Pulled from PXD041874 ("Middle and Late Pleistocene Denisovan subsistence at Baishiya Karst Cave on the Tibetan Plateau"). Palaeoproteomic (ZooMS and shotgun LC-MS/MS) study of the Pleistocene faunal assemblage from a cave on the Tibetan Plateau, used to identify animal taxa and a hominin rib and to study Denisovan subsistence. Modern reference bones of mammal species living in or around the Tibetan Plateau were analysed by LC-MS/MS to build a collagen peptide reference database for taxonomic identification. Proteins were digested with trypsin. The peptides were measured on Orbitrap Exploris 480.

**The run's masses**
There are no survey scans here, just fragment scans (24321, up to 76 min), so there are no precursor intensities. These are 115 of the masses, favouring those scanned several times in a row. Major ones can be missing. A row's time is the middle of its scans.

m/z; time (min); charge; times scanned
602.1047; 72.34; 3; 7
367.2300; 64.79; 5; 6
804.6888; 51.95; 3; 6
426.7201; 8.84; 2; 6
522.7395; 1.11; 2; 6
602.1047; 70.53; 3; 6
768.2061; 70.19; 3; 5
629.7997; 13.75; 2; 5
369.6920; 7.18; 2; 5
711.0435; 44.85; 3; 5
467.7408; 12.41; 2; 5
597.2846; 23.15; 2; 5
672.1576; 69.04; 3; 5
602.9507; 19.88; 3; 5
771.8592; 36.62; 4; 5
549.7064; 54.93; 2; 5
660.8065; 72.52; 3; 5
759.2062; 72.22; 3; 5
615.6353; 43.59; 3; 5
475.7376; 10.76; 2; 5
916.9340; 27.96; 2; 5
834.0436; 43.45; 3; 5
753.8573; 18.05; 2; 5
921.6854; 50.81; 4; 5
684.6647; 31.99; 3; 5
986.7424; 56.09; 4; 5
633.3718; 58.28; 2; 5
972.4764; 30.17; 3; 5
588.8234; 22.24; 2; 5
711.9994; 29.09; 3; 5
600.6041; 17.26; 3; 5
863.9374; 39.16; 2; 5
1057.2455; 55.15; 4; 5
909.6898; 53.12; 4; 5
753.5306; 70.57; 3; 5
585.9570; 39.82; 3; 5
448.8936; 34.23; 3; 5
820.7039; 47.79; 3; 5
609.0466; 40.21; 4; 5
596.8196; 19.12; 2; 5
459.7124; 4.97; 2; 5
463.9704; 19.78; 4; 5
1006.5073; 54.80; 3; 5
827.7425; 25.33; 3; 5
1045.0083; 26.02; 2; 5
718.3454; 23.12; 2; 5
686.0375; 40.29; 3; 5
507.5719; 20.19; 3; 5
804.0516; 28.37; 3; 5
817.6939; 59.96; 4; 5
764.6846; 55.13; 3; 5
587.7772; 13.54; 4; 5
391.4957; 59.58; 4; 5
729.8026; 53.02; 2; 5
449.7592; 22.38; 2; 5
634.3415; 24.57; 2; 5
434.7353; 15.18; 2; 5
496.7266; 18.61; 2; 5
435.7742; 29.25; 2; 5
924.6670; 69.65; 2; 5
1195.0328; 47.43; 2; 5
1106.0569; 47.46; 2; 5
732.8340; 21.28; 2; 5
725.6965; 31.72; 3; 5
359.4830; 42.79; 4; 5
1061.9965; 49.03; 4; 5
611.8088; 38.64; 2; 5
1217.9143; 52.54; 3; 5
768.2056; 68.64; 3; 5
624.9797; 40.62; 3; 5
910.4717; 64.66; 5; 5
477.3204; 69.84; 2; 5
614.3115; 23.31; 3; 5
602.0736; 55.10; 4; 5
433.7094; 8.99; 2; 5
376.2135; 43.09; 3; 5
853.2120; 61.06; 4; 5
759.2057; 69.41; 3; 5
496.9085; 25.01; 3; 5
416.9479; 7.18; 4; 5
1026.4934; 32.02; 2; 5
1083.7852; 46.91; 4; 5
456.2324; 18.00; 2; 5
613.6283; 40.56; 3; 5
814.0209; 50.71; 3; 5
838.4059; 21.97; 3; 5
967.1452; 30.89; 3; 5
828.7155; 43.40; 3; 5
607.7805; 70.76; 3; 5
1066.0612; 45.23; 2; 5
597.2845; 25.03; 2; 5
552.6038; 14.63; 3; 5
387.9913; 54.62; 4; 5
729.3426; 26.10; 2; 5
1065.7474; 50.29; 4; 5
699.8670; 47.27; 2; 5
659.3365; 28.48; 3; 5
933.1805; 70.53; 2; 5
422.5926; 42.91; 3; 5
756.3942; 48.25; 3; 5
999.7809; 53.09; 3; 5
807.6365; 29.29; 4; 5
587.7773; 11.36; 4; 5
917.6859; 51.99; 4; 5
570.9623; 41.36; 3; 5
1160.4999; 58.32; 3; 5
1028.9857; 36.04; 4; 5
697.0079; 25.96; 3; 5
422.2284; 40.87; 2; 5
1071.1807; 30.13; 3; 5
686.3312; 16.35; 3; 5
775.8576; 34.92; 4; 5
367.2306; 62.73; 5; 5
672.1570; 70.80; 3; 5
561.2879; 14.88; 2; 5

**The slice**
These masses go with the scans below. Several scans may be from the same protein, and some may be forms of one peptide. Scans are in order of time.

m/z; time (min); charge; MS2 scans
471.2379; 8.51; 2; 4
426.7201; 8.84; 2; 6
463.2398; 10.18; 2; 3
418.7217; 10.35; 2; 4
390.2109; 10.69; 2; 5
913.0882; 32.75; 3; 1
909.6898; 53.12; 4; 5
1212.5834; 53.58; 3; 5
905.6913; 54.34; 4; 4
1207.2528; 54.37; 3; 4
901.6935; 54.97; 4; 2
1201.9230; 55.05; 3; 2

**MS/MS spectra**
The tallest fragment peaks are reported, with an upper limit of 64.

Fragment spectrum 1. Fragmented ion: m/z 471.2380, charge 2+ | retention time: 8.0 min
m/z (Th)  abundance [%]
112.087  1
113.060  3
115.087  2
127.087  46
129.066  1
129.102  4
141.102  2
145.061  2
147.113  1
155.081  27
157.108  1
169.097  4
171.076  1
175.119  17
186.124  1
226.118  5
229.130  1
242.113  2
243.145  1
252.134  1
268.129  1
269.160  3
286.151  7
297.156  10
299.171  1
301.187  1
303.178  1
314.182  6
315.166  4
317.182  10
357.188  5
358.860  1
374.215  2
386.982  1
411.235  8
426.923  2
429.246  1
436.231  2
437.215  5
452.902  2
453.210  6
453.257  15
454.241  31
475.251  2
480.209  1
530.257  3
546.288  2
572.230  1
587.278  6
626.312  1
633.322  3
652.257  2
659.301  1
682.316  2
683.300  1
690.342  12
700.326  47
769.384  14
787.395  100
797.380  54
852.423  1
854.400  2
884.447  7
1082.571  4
Best hit: GPPGSAGTP[Oxidation]GK [75%]
Ion assignments: 127.09 -> a2, 129.07 -> internal AG, 129.10 -> y1-H2O, 145.06 -> internal GS, 147.11 -> y1, 155.08 -> b2, 171.08 -> internal P[Oxidation]G, 186.12 -> y2-H2O, 242.11 -> internal PGS, 252.13 -> b3, 299.17 -> y3-H2O, 317.18 -> y3, 475.25 -> y5, 546.29 -> y6, 633.32 -> y7, 690.34 -> y8, 769.38 -> y9-H2O, 787.40 -> y9, 884.45 -> y10

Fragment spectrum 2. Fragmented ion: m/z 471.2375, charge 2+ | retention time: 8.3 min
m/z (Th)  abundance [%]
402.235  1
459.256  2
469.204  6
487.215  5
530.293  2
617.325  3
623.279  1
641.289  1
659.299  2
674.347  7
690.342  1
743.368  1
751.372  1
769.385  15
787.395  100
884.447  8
Best hit: GPP[Oxidation]GSAGTPGK [75%]
Ion assignments: 402.24 -> y4, 459.26 -> y5, 487.22 -> internal P[Oxidation]GSAGT, 530.29 -> y6, 617.33 -> y7, 623.28 -> b8-H2O, 641.29 -> b8, 674.35 -> y8, 769.39 -> y9-H2O, 787.40 -> y9, 884.45 -> y10

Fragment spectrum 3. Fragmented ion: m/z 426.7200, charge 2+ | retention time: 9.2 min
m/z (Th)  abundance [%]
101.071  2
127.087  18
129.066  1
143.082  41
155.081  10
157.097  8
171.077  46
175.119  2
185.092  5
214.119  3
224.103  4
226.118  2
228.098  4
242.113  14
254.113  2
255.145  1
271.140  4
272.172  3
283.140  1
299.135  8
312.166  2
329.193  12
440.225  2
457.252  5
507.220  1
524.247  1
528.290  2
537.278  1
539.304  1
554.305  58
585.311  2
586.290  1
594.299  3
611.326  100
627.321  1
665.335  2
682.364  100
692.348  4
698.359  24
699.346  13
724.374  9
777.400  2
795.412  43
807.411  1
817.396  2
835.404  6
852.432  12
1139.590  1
Best hit: GP[Oxidation]AGPQGPR [75%]
Ion assignments: 101.07 -> imm. Q, 127.09 -> internal GP-CO, 129.07 -> internal AG, 143.08 -> a2, 155.08 -> internal GP, 157.10 -> internal P[Oxidation]A-CO, 171.08 -> b2, 175.12 -> y1, 185.09 -> internal P[Oxidation]A, 214.12 -> a3, 224.10 -> b3-H2O, 226.12 -> internal PQ, 242.11 -> b3, 255.15 -> y2-NH3, 271.14 -> a4, 272.17 -> y2, 283.14 -> internal GPQ, 299.14 -> b4, 312.17 -> y3-NH3, 329.19 -> y3, 440.23 -> y4-NH3, 457.25 -> y4, 507.22 -> b6-NH3, 524.25 -> b6, 537.28 -> y5-NH3, 554.31 -> y5, 594.30 -> y6-NH3, 611.33 -> y6, 665.34 -> y7-NH3, 682.36 -> y7, 795.41 -> y8, 852.43 -> precursor

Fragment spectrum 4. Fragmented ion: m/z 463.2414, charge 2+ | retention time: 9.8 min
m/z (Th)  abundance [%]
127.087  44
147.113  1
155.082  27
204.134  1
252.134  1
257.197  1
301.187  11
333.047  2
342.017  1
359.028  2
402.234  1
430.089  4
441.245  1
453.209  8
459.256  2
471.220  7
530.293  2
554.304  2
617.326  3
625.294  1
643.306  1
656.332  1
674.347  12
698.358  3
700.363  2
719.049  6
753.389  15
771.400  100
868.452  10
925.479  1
Best hit: GPPGSAGTPGK [99%]
Ion assignments: 127.09 -> a2, 147.11 -> y1, 155.08 -> b2, 204.13 -> y2, 252.13 -> b3, 301.19 -> y3, 402.23 -> y4, 441.25 -> y5-H2O, 459.26 -> y5, 471.22 -> internal PGSAGT, 530.29 -> y6, 617.33 -> y7, 625.29 -> b8, 656.33 -> y8-H2O, 674.35 -> y8, 753.39 -> y9-H2O, 771.40 -> y9, 868.45 -> y10, 925.48 -> precursor

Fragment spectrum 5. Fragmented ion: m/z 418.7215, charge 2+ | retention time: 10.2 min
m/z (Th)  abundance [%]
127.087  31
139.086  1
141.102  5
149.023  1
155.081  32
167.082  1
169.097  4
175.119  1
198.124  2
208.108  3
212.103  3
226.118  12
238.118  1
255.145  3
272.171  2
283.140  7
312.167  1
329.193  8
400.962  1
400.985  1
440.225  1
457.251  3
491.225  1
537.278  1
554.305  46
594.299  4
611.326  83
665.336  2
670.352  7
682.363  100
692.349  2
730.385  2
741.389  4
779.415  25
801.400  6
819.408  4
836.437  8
Best hit: GPAGPQGPR [99%]
Ion assignments: 127.09 -> a2, 141.10 -> internal PA-CO, 155.08 -> b2, 169.10 -> internal PA, 175.12 -> y1, 198.12 -> a3, 208.11 -> b3-H2O, 226.12 -> b3, 255.15 -> y2-NH3, 272.17 -> y2, 283.14 -> b4, 312.17 -> y3-NH3, 329.19 -> y3, 440.23 -> y4-NH3, 457.25 -> y4, 491.23 -> b6-NH3, 537.28 -> y5-NH3, 554.31 -> y5, 594.30 -> y6-NH3, 611.33 -> y6, 665.34 -> y7-NH3, 682.36 -> y7, 779.42 -> y8, 836.44 -> precursor

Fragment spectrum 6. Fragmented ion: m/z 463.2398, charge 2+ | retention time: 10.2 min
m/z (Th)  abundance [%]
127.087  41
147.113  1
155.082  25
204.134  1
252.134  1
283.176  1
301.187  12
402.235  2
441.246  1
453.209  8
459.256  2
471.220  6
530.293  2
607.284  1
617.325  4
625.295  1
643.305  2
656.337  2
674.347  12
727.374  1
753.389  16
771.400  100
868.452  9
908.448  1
The same precursor as scan 4 and at about the same time. Recurring here: that scan's y3, y4, y5, y6, y7, y8, y9 and y10.
Best hit: GPPGSAGTPGK [99%]
Ion assignments: 127.09 -> a2, 147.11 -> y1, 155.08 -> b2, 204.13 -> y2, 252.13 -> b3, 283.18 -> y3-H2O, 301.19 -> y3, 402.24 -> y4, 441.25 -> y5-H2O, 459.26 -> y5, 471.22 -> internal PGSAGT, 530.29 -> y6, 607.28 -> b8-H2O, 617.33 -> y7, 625.30 -> b8, 656.34 -> y8-H2O, 674.35 -> y8, 753.39 -> y9-H2O, 771.40 -> y9, 868.45 -> y10

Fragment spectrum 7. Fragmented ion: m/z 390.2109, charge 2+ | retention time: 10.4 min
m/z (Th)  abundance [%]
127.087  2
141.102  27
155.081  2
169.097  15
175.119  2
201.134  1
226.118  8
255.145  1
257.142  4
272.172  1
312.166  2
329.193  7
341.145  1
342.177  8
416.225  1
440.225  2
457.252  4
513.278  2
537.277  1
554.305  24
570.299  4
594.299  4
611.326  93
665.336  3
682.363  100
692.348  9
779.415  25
Against scan 5, the neutral mass is about 57.02 Da lighter. Recurring here: that scan's y1, y2, y3, y4, y5, y6 and y7. Moved by the same mass: that scan's b3 to 169.10 (b2 here), b4 to 226.12 (b3 here).
Best hit: PAGPQGPR [99%]
Ion assignments: 127.09 -> internal GP-CO, 141.10 -> a2, 155.08 -> internal GP, 169.10 -> b2, 175.12 -> y1, 226.12 -> b3, 255.15 -> y2-NH3, 272.17 -> y2, 312.17 -> y3-NH3, 329.19 -> y3, 440.23 -> y4-NH3, 457.25 -> y4, 537.28 -> y5-NH3, 554.31 -> y5, 594.30 -> y6-NH3, 611.33 -> y6, 665.34 -> y7-NH3, 682.36 -> y7, 779.42 -> precursor

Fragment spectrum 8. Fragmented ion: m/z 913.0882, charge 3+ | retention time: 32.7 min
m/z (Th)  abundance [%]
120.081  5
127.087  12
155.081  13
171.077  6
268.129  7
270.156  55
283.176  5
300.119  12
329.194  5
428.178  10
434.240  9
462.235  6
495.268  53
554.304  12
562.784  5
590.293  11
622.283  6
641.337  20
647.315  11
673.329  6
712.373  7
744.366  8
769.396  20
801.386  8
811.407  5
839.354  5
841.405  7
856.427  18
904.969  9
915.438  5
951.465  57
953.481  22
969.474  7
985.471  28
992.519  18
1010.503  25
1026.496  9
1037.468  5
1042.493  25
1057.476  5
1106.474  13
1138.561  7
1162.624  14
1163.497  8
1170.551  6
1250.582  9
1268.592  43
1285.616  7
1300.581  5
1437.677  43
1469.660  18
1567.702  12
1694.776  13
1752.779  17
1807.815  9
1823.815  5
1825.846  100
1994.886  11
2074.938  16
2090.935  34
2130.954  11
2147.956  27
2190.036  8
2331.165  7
Best hit: GFSGLQGP[Oxidation]P[Oxidation]GP[Oxidation]P[Oxidation]GSP[Oxidation]GEQGPSGASGPAGPR [40%]
Ion assignments: 120.08 -> imm. F, 300.12 -> internal P[Oxidation]GE, 329.19 -> y3, 428.18 -> internal P[Oxidation]GEQ, 434.24 -> a5, 462.24 -> b5, 554.30 -> y6, 590.29 -> b6, 641.34 -> y7, 647.32 -> b7, 712.37 -> y8, 769.40 -> y9, 856.43 -> y10, 953.48 -> y11, 1010.50 -> y12, 1037.47 -> y23-NH3++, 1138.56 -> y13, 1250.58 -> y14-NH3, 1300.58 -> b14, 1437.68 -> y16, 1694.78 -> y19, 1807.82 -> y20, 2090.94 -> y23, 2147.96 -> y24

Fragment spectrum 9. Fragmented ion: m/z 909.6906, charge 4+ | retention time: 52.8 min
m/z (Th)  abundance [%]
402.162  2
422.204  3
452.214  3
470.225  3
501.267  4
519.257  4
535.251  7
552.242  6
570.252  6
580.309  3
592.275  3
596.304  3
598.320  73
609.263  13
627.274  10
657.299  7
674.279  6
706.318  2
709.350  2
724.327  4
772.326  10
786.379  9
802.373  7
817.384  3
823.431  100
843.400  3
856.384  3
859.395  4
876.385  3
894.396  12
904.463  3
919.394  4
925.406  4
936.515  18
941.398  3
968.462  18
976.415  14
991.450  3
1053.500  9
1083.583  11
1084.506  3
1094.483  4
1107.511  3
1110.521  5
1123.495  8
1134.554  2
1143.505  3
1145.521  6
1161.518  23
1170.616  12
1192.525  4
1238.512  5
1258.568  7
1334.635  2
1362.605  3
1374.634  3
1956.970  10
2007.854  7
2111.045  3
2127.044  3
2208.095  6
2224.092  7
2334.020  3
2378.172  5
Best hit: TGDAGPAGPP[Oxidation]GPP[Oxidation]GPP[Oxidation]GPPGPPSGGYDLSFLPQPPQEK [20%]; alternatively TGDAGPAGPP[Oxidation]GPP[Oxidation]GPPGPP[Oxidation]GPPSGGYDLSFLPQPPQEK [20%]
Ion assignments under the best match: 402.16 -> b5, 422.20 -> internal P[Oxidation]GPPG, 452.21 -> internal PPQE, 501.27 -> y4, 519.26 -> internal PP[Oxidation]GPPG, 535.25 -> internal PP[Oxidation]GPP[Oxidation]G, 552.24 -> b7-H2O, 570.25 -> b7, 580.31 -> y5-H2O, 598.32 -> y5, 609.26 -> b8-H2O, 627.27 -> b8, 706.32 -> b9-H2O, 709.35 -> y6-NH3, 724.33 -> b9, 823.43 -> y7, 876.39 -> b11-H2O, 894.40 -> b11, 936.52 -> y8, 991.45 -> b12, 1083.58 -> y9, 1143.51 -> b14-H2O, 1161.52 -> b14, 1170.62 -> y10, 1258.57 -> b15, 1956.97 -> y18, 2111.05 -> y20, 2208.10 -> y21, 2378.17 -> y23

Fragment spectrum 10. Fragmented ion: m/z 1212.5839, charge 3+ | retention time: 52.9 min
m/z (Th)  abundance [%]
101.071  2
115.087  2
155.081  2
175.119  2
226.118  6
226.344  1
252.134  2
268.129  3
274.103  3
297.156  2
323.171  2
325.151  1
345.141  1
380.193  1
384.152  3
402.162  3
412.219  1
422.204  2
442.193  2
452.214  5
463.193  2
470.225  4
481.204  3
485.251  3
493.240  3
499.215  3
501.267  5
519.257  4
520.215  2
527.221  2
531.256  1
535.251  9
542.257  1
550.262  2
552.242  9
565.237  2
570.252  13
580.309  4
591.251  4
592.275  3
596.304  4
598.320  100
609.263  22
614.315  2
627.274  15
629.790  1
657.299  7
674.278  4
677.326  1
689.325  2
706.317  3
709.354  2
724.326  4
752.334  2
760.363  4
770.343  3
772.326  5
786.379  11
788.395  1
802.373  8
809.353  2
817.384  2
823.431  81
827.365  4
Best hit: TGDAGPAGPP[Oxidation]GP[Oxidation]PGPPGPP[Oxidation]GPPSGGYDLSFLPQPPQEK [10%]; alternatively TGDAGPAGPP[Oxidation]GP[Oxidation]PGPP[Oxidation]GPPGPPSGGYDLSFLPQPPQEK [10%]; alternatively TGDAGPAGPP[Oxidation]GPP[Oxidation]GPPGP[Oxidation]PGPPSGGYDLSFLPQPPQEK [10%]
Ion assignments under the best match: 101.07 -> imm. Q, 155.08 -> internal GP, 226.12 -> internal PQ, 252.13 -> internal PGP, 268.13 -> internal GPP[Oxidation], 274.10 -> b3, 297.16 -> internal AGPA, 323.17 -> internal PQP, 325.15 -> internal GPP[Oxidation]G, 345.14 -> b4, 384.15 -> b5-H2O, 402.16 -> b5, 412.22 -> y7++, 422.20 -> internal PGPP[Oxidation]G, 452.21 -> internal PPQE, 481.20 -> b6-H2O, 493.24 -> internal PAGPP[Oxidation]G, 499.22 -> b6, 501.27 -> y4, 519.26 -> internal P[Oxidation]PGPPG, 535.25 -> internal PP[Oxidation]GP[Oxidation]PG, 542.26 -> a7, 552.24 -> b7-H2O, 570.25 -> b7, 580.31 -> y5-H2O, 598.32 -> y5, 609.26 -> b8-H2O, 627.27 -> b8, 677.33 -> internal PQPPQE, 706.32 -> b9-H2O, 709.35 -> y6-NH3, 724.33 -> b9, 823.43 -> y7

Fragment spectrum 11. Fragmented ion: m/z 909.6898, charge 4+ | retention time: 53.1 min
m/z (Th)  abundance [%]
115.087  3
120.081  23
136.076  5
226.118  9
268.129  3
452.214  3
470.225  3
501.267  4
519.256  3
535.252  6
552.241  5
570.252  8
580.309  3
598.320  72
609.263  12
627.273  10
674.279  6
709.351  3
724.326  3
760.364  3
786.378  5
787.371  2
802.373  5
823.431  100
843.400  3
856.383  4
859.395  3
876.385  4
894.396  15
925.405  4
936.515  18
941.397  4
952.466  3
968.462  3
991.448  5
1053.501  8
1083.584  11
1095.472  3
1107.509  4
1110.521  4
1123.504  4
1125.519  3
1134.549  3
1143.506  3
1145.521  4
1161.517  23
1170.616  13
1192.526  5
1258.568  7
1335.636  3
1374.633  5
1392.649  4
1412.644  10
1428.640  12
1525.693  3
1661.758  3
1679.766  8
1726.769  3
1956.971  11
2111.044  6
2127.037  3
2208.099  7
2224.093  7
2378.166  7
Best hit: TGDAGPAGPP[Oxidation]GPP[Oxidation]GPP[Oxidation]GPPGPPSGGYDLSFLPQPPQEK [30%]; alternatively TGDAGPAGPP[Oxidation]GPP[Oxidation]GPPGPP[Oxidation]GPPSGGYDLSFLPQPPQEK [5%]
Ion assignments under the best match: 120.08 -> imm. F, 136.08 -> imm. Y, 226.12 -> internal PQ, 268.13 -> internal GPP[Oxidation], 452.21 -> internal PPQE, 501.27 -> y4, 519.26 -> internal PP[Oxidation]GPPG, 535.25 -> internal PP[Oxidation]GPP[Oxidation]G, 552.24 -> b7-H2O, 570.25 -> b7, 580.31 -> y5-H2O, 598.32 -> y5, 609.26 -> b8-H2O, 627.27 -> b8, 709.35 -> y6-NH3, 724.33 -> b9, 823.43 -> y7, 876.39 -> b11-H2O, 894.40 -> b11, 936.52 -> y8, 991.45 -> b12, 1083.58 -> y9, 1143.51 -> b14-H2O, 1161.52 -> b14, 1170.62 -> y10, 1258.57 -> b15, 1428.64 -> b17, 1525.69 -> b18, 1661.76 -> b20-H2O, 1679.77 -> b20, 1956.97 -> y18, 2111.04 -> y20, 2208.10 -> y21, 2378.17 -> y23

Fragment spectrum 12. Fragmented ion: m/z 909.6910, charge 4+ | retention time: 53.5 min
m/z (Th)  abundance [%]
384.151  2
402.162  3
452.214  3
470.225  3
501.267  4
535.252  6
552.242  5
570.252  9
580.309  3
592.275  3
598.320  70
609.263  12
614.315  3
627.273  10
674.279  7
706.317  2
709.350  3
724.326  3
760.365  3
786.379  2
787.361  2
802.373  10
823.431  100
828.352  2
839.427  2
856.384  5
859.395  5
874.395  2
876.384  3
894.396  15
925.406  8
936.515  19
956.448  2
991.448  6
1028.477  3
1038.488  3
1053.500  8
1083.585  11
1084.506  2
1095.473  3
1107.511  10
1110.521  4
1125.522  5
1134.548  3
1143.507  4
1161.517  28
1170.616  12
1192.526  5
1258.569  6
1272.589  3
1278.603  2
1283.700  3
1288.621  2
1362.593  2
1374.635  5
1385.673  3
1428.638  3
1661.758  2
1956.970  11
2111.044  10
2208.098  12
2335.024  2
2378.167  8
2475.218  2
Best hit: TGDAGPAGPP[Oxidation]GPP[Oxidation]GPP[Oxidation]GPPGPPSGGYDLSFLPQPPQEK [40%]
Ion assignments: 384.15 -> b5-H2O, 402.16 -> b5, 452.21 -> internal PPQE, 501.27 -> y4, 535.25 -> internal PP[Oxidation]GPP[Oxidation]G, 552.24 -> b7-H2O, 570.25 -> b7, 580.31 -> y5-H2O, 598.32 -> y5, 609.26 -> b8-H2O, 627.27 -> b8, 706.32 -> b9-H2O, 709.35 -> y6-NH3, 724.33 -> b9, 823.43 -> y7, 876.38 -> b11-H2O, 894.40 -> b11, 936.52 -> y8, 991.45 -> b12, 1083.59 -> y9, 1143.51 -> b14-H2O, 1161.52 -> b14, 1170.62 -> y10, 1258.57 -> b15, 1283.70 -> y11, 1428.64 -> b17, 1661.76 -> b20-H2O, 1956.97 -> y18, 2111.04 -> y20, 2208.10 -> y21, 2335.02 -> b27-H2O, 2378.17 -> y23, 2475.22 -> y24

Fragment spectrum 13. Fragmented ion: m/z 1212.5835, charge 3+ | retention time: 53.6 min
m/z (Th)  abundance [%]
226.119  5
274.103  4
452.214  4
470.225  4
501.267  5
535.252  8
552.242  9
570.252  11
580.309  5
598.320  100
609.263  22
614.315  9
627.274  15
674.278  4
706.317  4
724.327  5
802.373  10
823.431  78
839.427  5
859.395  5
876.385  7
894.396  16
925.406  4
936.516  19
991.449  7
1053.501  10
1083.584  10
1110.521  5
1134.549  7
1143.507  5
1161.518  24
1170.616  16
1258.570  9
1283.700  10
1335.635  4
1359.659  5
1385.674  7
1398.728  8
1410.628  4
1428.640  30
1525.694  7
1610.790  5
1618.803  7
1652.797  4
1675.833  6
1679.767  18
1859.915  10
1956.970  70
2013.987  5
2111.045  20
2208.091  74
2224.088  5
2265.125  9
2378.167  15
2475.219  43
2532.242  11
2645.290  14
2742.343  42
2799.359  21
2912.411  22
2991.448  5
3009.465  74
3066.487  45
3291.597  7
Best hit: TGDAGPAGPP[Oxidation]GPP[Oxidation]GPP[Oxidation]GPPGPPSGGYDLSFLPQPPQEK [85%]
Ion assignments: 226.12 -> internal PQ, 274.10 -> b3, 452.21 -> internal PPQE, 501.27 -> y4, 535.25 -> internal PP[Oxidation]GPP[Oxidation]G, 552.24 -> b7-H2O, 570.25 -> b7, 580.31 -> y5-H2O, 598.32 -> y5, 609.26 -> b8-H2O, 627.27 -> b8, 706.32 -> b9-H2O, 724.33 -> b9, 823.43 -> y7, 876.39 -> b11-H2O, 894.40 -> b11, 936.52 -> y8, 991.45 -> b12, 1083.58 -> y9, 1143.51 -> b14-H2O, 1161.52 -> b14, 1170.62 -> y10, 1258.57 -> b15, 1283.70 -> y11, 1398.73 -> y12, 1410.63 -> b17-H2O, 1428.64 -> b17, 1525.69 -> b18, 1618.80 -> y14, 1675.83 -> y15, 1679.77 -> b20, 1859.92 -> y17, 1956.97 -> y18, 2013.99 -> y19, 2111.05 -> y20, 2208.09 -> y21, 2265.13 -> y22, 2378.17 -> y23, 2475.22 -> y24, 2532.24 -> y25, 2645.29 -> y26, 2742.34 -> y27, 2799.36 -> y28, 2912.41 -> y29, 2991.45 -> y30-H2O, 3009.47 -> y30, 3066.49 -> y31, 3291.60 -> y34

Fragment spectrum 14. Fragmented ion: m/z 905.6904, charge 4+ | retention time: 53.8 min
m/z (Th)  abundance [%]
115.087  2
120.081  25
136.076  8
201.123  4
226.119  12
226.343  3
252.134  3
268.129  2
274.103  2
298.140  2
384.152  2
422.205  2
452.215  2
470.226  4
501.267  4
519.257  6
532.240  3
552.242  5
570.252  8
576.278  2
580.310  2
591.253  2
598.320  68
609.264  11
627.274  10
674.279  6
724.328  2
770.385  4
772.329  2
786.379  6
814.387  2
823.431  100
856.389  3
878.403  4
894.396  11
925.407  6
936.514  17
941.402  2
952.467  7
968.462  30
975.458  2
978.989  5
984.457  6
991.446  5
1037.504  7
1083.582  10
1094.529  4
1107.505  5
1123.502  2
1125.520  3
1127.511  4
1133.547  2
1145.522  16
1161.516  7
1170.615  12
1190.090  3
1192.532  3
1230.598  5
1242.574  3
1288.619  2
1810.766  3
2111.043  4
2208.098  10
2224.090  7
Best hit: TGDAGPAGPP[Oxidation]GPPGPP[Oxidation]GPPGPPSGGYDLSFLPQPPQEK [15%]; alternatively TGDAGPAGPPGPP[Oxidation]GPP[Oxidation]GPPGPPSGGYDLSFLPQPPQEK [10%]; alternatively TGDAGPAGPP[Oxidation]GPPGPPGPP[Oxidation]GPPSGGYDLSFLPQPPQEK [5%]
Ion assignments under the best match: 120.08 -> imm. F, 136.08 -> imm. Y, 201.12 -> internal LS, 226.12 -> internal PQ, 252.13 -> internal GPP, 268.13 -> internal GPP[Oxidation], 274.10 -> b3, 384.15 -> b5-H2O, 422.21 -> internal P[Oxidation]GPPG, 452.22 -> internal PPQE, 501.27 -> y4, 519.26 -> internal PP[Oxidation]GPPG, 552.24 -> b7-H2O, 570.25 -> b7, 580.31 -> y5-H2O, 598.32 -> y5, 609.26 -> b8-H2O, 627.27 -> b8, 724.33 -> b9, 823.43 -> y7, 894.40 -> b11, 936.51 -> y8, 978.99 -> y18++, 991.45 -> b12, 1083.58 -> y9, 1127.51 -> b14-H2O, 1145.52 -> b14, 1170.62 -> y10, 1242.57 -> b15, 2111.04 -> y20, 2208.10 -> y21

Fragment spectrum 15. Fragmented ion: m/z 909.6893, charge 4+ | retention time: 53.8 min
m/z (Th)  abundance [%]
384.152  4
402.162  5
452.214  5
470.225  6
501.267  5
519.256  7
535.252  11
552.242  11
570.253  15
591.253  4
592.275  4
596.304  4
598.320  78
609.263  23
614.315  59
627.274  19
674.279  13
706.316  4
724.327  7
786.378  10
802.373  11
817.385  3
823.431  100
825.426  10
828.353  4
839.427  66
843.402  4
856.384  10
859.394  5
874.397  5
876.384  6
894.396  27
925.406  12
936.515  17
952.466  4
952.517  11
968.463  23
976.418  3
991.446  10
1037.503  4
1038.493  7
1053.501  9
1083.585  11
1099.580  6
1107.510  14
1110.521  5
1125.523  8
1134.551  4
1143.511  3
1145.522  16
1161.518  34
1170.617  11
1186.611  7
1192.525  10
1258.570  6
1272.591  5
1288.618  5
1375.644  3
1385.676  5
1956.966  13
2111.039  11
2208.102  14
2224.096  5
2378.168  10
Best hit: TGDAGPAGPP[Oxidation]GPP[Oxidation]GPPGPP[Oxidation]GPPSGGYDLSFLPQPPQEK [35%]
Ion assignments: 384.15 -> b5-H2O, 402.16 -> b5, 452.21 -> internal PPQE, 501.27 -> y4, 519.26 -> internal PP[Oxidation]GPPG, 535.25 -> internal PP[Oxidation]GPP[Oxidation]G, 552.24 -> b7-H2O, 570.25 -> b7, 598.32 -> y5, 609.26 -> b8-H2O, 627.27 -> b8, 706.32 -> b9-H2O, 724.33 -> b9, 823.43 -> y7, 876.38 -> b11-H2O, 894.40 -> b11, 936.52 -> y8, 991.45 -> b12, 1083.59 -> y9, 1143.51 -> b14-H2O, 1161.52 -> b14, 1170.62 -> y10, 1258.57 -> b15, 1956.97 -> y18, 2224.10 -> y21, 2378.17 -> y23

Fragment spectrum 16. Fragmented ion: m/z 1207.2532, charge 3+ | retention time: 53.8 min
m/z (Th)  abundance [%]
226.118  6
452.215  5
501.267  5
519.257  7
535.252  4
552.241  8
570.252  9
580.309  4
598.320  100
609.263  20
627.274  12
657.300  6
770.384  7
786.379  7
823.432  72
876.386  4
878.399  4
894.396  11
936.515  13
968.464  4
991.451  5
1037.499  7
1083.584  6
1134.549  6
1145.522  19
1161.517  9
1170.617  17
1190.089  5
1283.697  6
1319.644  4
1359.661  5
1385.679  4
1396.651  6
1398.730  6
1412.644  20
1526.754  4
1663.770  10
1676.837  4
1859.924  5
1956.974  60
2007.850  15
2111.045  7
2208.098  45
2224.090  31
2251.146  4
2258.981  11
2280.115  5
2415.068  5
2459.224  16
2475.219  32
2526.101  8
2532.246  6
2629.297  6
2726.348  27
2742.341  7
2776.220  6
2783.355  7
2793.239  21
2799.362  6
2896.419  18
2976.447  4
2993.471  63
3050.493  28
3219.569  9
Best hit: TGDAGPAGPP[Oxidation]GPPGPP[Oxidation]GPPGPPSGGYDLSFLPQPPQEK [45%]; alternatively TGDAGPAGPP[Oxidation]GPP[Oxidation]GPPGPPGPPSGGYDLSFLPQPPQEK [10%]; alternatively TGDAGPAGPP[Oxidation]GPPGPPGPP[Oxidation]GPPSGGYDLSFLPQPPQEK [10%]
Ion assignments under the best match: 226.12 -> internal PQ, 452.22 -> internal PPQE, 501.27 -> y4, 519.26 -> internal PP[Oxidation]GPPG, 552.24 -> b7-H2O, 570.25 -> b7, 580.31 -> y5-H2O, 598.32 -> y5, 609.26 -> b8-H2O, 627.27 -> b8, 823.43 -> y7, 876.39 -> b11-H2O, 894.40 -> b11, 936.52 -> y8, 991.45 -> b12, 1083.58 -> y9, 1145.52 -> b14, 1170.62 -> y10, 1283.70 -> y11, 1398.73 -> y12, 1412.64 -> b17, 1663.77 -> b20, 1859.92 -> y17, 1956.97 -> y18, 2111.05 -> y20, 2208.10 -> y21, 2475.22 -> y24, 2532.25 -> y25, 2629.30 -> y26, 2726.35 -> y27, 2783.36 -> y28, 2896.42 -> y29, 2976.45 -> y30-NH3, 2993.47 -> y30, 3050.49 -> y31

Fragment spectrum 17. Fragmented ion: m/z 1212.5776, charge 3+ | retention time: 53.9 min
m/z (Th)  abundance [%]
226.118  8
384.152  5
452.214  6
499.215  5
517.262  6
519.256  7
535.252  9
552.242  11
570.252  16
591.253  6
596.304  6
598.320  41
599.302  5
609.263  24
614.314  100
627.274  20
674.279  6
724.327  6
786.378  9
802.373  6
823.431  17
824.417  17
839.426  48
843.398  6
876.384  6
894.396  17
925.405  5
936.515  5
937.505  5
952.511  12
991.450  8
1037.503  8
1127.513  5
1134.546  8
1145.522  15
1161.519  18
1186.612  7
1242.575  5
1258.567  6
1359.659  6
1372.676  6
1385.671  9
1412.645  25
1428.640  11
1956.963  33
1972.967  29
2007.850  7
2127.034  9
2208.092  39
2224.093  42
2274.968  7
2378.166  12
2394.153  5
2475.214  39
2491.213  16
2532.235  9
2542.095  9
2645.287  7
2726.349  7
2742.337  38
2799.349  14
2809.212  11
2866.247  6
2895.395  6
Best hit: TGDAGPAGPP[Oxidation]GPPGPP[Oxidation]GPPGPPSGGYDLSFLPQPP[Oxidation]QEK [30%]
Ion assignments: 226.12 -> internal PQ, 384.15 -> b5-H2O, 499.22 -> b6, 517.26 -> y4, 519.26 -> internal PP[Oxidation]GPPG, 552.24 -> b7-H2O, 570.25 -> b7, 596.30 -> y5-H2O, 609.26 -> b8-H2O, 614.31 -> y5, 627.27 -> b8, 724.33 -> b9, 839.43 -> y7, 876.38 -> b11-H2O, 894.40 -> b11, 952.51 -> y8, 991.45 -> b12, 1127.51 -> b14-H2O, 1145.52 -> b14, 1186.61 -> y10, 1242.58 -> b15, 1412.65 -> b17, 1972.97 -> y18, 2127.03 -> y20, 2224.09 -> y21, 2394.15 -> y23, 2491.21 -> y24, 2645.29 -> y26, 2742.34 -> y27, 2799.35 -> y28, 2895.40 -> y29-NH3

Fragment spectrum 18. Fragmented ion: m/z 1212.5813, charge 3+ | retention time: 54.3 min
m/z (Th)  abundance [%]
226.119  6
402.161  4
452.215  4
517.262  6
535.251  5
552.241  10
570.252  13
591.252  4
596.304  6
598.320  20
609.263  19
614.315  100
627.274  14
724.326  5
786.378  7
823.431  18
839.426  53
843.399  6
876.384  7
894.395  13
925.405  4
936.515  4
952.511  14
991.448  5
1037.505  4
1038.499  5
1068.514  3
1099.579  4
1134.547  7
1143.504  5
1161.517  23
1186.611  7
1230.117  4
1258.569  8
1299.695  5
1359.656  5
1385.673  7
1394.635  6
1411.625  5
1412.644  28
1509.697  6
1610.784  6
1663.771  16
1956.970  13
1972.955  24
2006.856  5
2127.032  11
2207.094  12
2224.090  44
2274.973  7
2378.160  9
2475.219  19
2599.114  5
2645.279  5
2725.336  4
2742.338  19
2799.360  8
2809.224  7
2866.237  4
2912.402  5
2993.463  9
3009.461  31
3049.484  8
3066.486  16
Same precursor as scan 13. A modification may sit on another residue here, which would move the fragments between the two sites. The peaks in common include that scan's y23, y24, y26, y27, y28, y29, y30 and y31.
Best hit: TGDAGPAGPP[Oxidation]GPP[Oxidation]GPPGPPGPPSGGYDLSFLPQPP[Oxidation]QEK [70%]
Ion assignments: 226.12 -> internal PQ, 402.16 -> b5, 517.26 -> y4, 535.25 -> internal PP[Oxidation]GPP[Oxidation]G, 552.24 -> b7-H2O, 570.25 -> b7, 596.30 -> y5-H2O, 609.26 -> b8-H2O, 614.32 -> y5, 627.27 -> b8, 724.33 -> b9, 839.43 -> y7, 876.38 -> b11-H2O, 894.40 -> b11, 952.51 -> y8, 991.45 -> b12, 1099.58 -> y9, 1143.50 -> b14-H2O, 1161.52 -> b14, 1186.61 -> y10, 1258.57 -> b15, 1299.70 -> y11, 1394.64 -> b17-H2O, 1412.64 -> b17, 1509.70 -> b18, 1663.77 -> b20, 1972.96 -> y18, 2127.03 -> y20, 2224.09 -> y21, 2378.16 -> y23, 2475.22 -> y24, 2645.28 -> y26, 2725.34 -> y27-NH3, 2742.34 -> y27, 2799.36 -> y28, 2912.40 -> y29, 3009.46 -> y30, 3066.49 -> y31

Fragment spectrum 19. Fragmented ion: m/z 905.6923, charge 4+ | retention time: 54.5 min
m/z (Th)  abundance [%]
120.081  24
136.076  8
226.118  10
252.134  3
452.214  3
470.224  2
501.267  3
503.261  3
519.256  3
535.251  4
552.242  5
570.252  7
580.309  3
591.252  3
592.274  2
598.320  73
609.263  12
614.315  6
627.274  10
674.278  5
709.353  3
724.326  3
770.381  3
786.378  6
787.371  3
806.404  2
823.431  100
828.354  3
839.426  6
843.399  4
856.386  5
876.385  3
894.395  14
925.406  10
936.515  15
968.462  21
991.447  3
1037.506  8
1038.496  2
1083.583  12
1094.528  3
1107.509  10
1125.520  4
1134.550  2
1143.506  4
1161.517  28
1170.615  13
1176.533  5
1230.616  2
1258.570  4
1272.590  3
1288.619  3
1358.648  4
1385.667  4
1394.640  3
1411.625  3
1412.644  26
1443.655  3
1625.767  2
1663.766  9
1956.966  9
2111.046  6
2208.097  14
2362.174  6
Best hit: TGDAGPAGPP[Oxidation]GPP[Oxidation]GPPGPPGPPSGGYDLSFLPQPPQEK [40%]
Ion assignments: 120.08 -> imm. F, 136.08 -> imm. Y, 226.12 -> internal PQ, 252.13 -> internal GPP, 452.21 -> internal PPQE, 501.27 -> y4, 503.26 -> internal PPGPPG, 519.26 -> internal PP[Oxidation]GPPG, 535.25 -> internal PP[Oxidation]GPP[Oxidation]G, 552.24 -> b7-H2O, 570.25 -> b7, 580.31 -> y5-H2O, 598.32 -> y5, 609.26 -> b8-H2O, 627.27 -> b8, 709.35 -> y6-NH3, 724.33 -> b9, 806.40 -> y7-NH3, 823.43 -> y7, 876.39 -> b11-H2O, 894.40 -> b11, 936.52 -> y8, 991.45 -> b12, 1083.58 -> y9, 1143.51 -> b14-H2O, 1161.52 -> b14, 1170.62 -> y10, 1258.57 -> b15, 1394.64 -> b17-H2O, 1412.64 -> b17, 1663.77 -> b20, 1956.97 -> y18, 2111.05 -> y20, 2208.10 -> y21, 2362.17 -> y23

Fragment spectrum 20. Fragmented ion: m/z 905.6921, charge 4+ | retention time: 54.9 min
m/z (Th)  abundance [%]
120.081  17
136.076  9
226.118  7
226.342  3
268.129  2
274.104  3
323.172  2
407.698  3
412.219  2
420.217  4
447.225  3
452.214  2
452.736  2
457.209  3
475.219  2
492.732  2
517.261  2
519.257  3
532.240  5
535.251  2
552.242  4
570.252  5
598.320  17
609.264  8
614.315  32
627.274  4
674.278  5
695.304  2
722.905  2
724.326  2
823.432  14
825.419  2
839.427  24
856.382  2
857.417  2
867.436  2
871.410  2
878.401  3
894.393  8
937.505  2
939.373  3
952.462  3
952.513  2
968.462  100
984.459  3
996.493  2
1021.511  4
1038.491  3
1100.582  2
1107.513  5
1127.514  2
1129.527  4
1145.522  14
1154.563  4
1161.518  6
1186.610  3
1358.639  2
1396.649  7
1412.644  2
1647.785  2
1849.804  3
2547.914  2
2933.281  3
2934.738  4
Best hit: TGDAGPAGPP[Oxidation]GPPGPPGPPGPPSGGYDLSFLPQPP[Oxidation]QEK [20%]; alternatively TGDAGPAGPPGPP[Oxidation]GPPGPPGPPSGGYDLSFLPQPP[Oxidation]QEK [15%]
Ion assignments under the best match: 120.08 -> imm. F, 136.08 -> imm. Y, 226.12 -> internal AGP, 268.13 -> internal GPP[Oxidation], 274.10 -> b3, 323.17 -> internal PQP, 420.22 -> y7++, 517.26 -> y4, 519.26 -> internal PP[Oxidation]GPPG, 552.24 -> b7-H2O, 570.25 -> b7, 609.26 -> b8-H2O, 614.32 -> y5, 627.27 -> b8, 724.33 -> b9, 839.43 -> y7, 894.39 -> b11, 952.51 -> y8, 1127.51 -> b14-H2O, 1145.52 -> b14, 1186.61 -> y10, 1396.65 -> b17, 1647.79 -> b20

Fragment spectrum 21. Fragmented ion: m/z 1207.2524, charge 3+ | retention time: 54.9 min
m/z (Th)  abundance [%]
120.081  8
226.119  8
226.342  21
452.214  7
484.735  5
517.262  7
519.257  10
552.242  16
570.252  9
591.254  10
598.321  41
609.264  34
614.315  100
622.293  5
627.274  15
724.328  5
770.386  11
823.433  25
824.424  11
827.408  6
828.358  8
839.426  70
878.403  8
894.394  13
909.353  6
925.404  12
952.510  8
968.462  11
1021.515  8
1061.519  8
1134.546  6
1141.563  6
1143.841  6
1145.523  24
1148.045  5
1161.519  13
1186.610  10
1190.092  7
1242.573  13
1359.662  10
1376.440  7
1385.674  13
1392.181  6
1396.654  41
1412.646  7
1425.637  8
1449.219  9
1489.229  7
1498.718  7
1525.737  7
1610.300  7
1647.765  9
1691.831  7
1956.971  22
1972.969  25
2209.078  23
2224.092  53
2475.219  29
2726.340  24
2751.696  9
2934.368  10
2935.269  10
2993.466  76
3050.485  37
Best hit: TGDAGPAGPP[Oxidation]GPPGPPGPPGPPSGGYDLSFLPQPP[Oxidation]QEK [35%]
Ion assignments: 120.08 -> imm. F, 226.12 -> internal PQ, 517.26 -> y4, 519.26 -> internal PP[Oxidation]GPPG, 552.24 -> b7-H2O, 570.25 -> b7, 609.26 -> b8-H2O, 614.32 -> y5, 627.27 -> b8, 724.33 -> b9, 839.43 -> y7, 894.39 -> b11, 952.51 -> y8, 1145.52 -> b14, 1186.61 -> y10, 1242.57 -> b15, 1392.18 -> y28++, 1396.65 -> b17, 1525.74 -> y31++, 1647.77 -> b20, 1691.83 -> y15, 1972.97 -> y18, 2224.09 -> y21, 2475.22 -> y24, 2726.34 -> y27, 2993.47 -> y30, 3050.49 -> y31

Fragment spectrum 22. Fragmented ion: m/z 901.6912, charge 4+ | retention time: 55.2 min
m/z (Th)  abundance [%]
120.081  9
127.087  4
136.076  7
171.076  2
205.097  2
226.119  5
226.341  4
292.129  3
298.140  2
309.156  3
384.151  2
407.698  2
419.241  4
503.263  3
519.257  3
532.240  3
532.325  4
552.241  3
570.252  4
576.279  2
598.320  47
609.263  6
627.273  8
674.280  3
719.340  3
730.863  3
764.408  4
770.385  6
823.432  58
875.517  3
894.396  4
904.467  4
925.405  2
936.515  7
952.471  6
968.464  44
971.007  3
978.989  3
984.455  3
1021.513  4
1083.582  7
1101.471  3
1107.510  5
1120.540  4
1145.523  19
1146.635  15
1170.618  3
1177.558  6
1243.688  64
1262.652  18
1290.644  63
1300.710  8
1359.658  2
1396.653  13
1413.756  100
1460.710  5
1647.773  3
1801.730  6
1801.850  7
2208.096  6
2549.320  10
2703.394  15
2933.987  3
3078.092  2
Best hit: TGDAGPAGPP[Oxidation]GPPGPPGPPGPPSGGYDLSFLPQPPQEK [35%]
Ion assignments: 120.08 -> imm. F, 136.08 -> imm. Y, 226.12 -> internal AGP, 309.16 -> internal GPPG, 384.15 -> b5-H2O, 503.26 -> internal PPGPPG, 519.26 -> internal PP[Oxidation]GPPG, 552.24 -> b7-H2O, 570.25 -> b7, 598.32 -> y5, 609.26 -> b8-H2O, 627.27 -> b8, 823.43 -> y7, 894.40 -> b11, 936.52 -> y8, 978.99 -> y18++, 1083.58 -> y9, 1145.52 -> b14, 1170.62 -> y10, 1396.65 -> b17, 1647.77 -> b20, 2208.10 -> y21

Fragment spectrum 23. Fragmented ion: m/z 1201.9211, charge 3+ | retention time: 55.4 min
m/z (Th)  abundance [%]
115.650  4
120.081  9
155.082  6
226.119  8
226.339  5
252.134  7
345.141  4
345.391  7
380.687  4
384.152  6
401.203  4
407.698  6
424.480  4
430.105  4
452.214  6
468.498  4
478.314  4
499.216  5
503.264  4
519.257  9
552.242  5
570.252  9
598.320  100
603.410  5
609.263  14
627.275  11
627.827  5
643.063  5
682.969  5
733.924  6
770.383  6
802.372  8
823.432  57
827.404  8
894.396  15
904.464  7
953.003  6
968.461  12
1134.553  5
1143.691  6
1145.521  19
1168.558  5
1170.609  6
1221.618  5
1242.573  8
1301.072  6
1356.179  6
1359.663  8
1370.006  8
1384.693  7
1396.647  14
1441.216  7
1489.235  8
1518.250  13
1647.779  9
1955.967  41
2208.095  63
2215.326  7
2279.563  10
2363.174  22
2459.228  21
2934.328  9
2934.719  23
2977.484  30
Best hit: TGDAGPAGPP[Oxidation]GPPGPPGPPGPPSGGYDLSFLPQPPQEK [35%]
Ion assignments: 120.08 -> imm. F, 155.08 -> internal GP, 226.12 -> internal PQ, 252.13 -> internal GPP, 345.14 -> b4, 384.15 -> b5-H2O, 452.21 -> internal PPQE, 499.22 -> b6, 503.26 -> internal PPGPPG, 519.26 -> internal PP[Oxidation]GPPG, 552.24 -> b7-H2O, 570.25 -> b7, 598.32 -> y5, 609.26 -> b8-H2O, 627.28 -> b8, 823.43 -> y7, 894.40 -> b11, 1145.52 -> b14, 1170.61 -> y10, 1242.57 -> b15, 1396.65 -> b17, 1489.24 -> y30++, 1647.78 -> b20, 2208.10 -> y21, 2459.23 -> y24, 2977.48 -> y30

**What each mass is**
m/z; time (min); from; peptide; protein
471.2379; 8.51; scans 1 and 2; GPPGSAGTP[Oxidation]GK (uncertain); COL1A1, if the peptide is right
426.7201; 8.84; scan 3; GP[Oxidation]AGPQGPR (uncertain); COL1A1, if the peptide is right
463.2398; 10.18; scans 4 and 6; GPPGSAGTPGK; COL1A1
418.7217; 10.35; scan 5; GPAGPQGPR; COL1A1
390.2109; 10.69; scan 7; PAGPQGPR; COL1A1
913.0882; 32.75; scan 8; GFSGLQGP[Oxidation]P[Oxidation]GP[Oxidation]P[Oxidation]GSP[Oxidation]GEQGPSGASGPAGPR (only a guess); COL1A1, if the peptide is right
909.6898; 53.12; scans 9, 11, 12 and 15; TGDAGPAGPP[Oxidation]GPP[Oxidation]GPP[Oxidation]GPPGPPSGGYDLSFLPQPPQEK (only a guess); COL1A1, if the peptide is right
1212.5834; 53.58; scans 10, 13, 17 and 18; TGDAGPAGPP[Oxidation]GPP[Oxidation]GPP[Oxidation]GPPGPPSGGYDLSFLPQPPQEK; COL1A1
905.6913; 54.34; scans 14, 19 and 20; TGDAGPAGPP[Oxidation]GPP[Oxidation]GPPGPPGPPSGGYDLSFLPQPPQEK (only a guess); COL1A1, if the peptide is right
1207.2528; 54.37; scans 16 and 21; TGDAGPAGPP[Oxidation]GPPGPP[Oxidation]GPPGPPSGGYDLSFLPQPPQEK (only a guess); COL1A1, if the peptide is right
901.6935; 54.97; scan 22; TGDAGPAGPP[Oxidation]GPPGPPGPPGPPSGGYDLSFLPQPPQEK (only a guess); COL1A1, if the peptide is right
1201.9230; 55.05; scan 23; TGDAGPAGPP[Oxidation]GPPGPPGPPGPPSGGYDLSFLPQPPQEK (only a guess); COL1A1, if the peptide is right

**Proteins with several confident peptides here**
- Scans 4, 5, 6, 7 and 13: 4 peptides of Collagen type I alpha 1 chain (COL1A1, A0A8C6G482, Moschus moschiferus). These scans cover residues 1084-1092, 1141-1151 and 1170-1207 of its 1463 residues. Scans 1, 2, 3, 8, 9, 10, 11, 12, 14, 15, 16, 17, 18, 19, 20, 21, 22 and 23 may belong here too.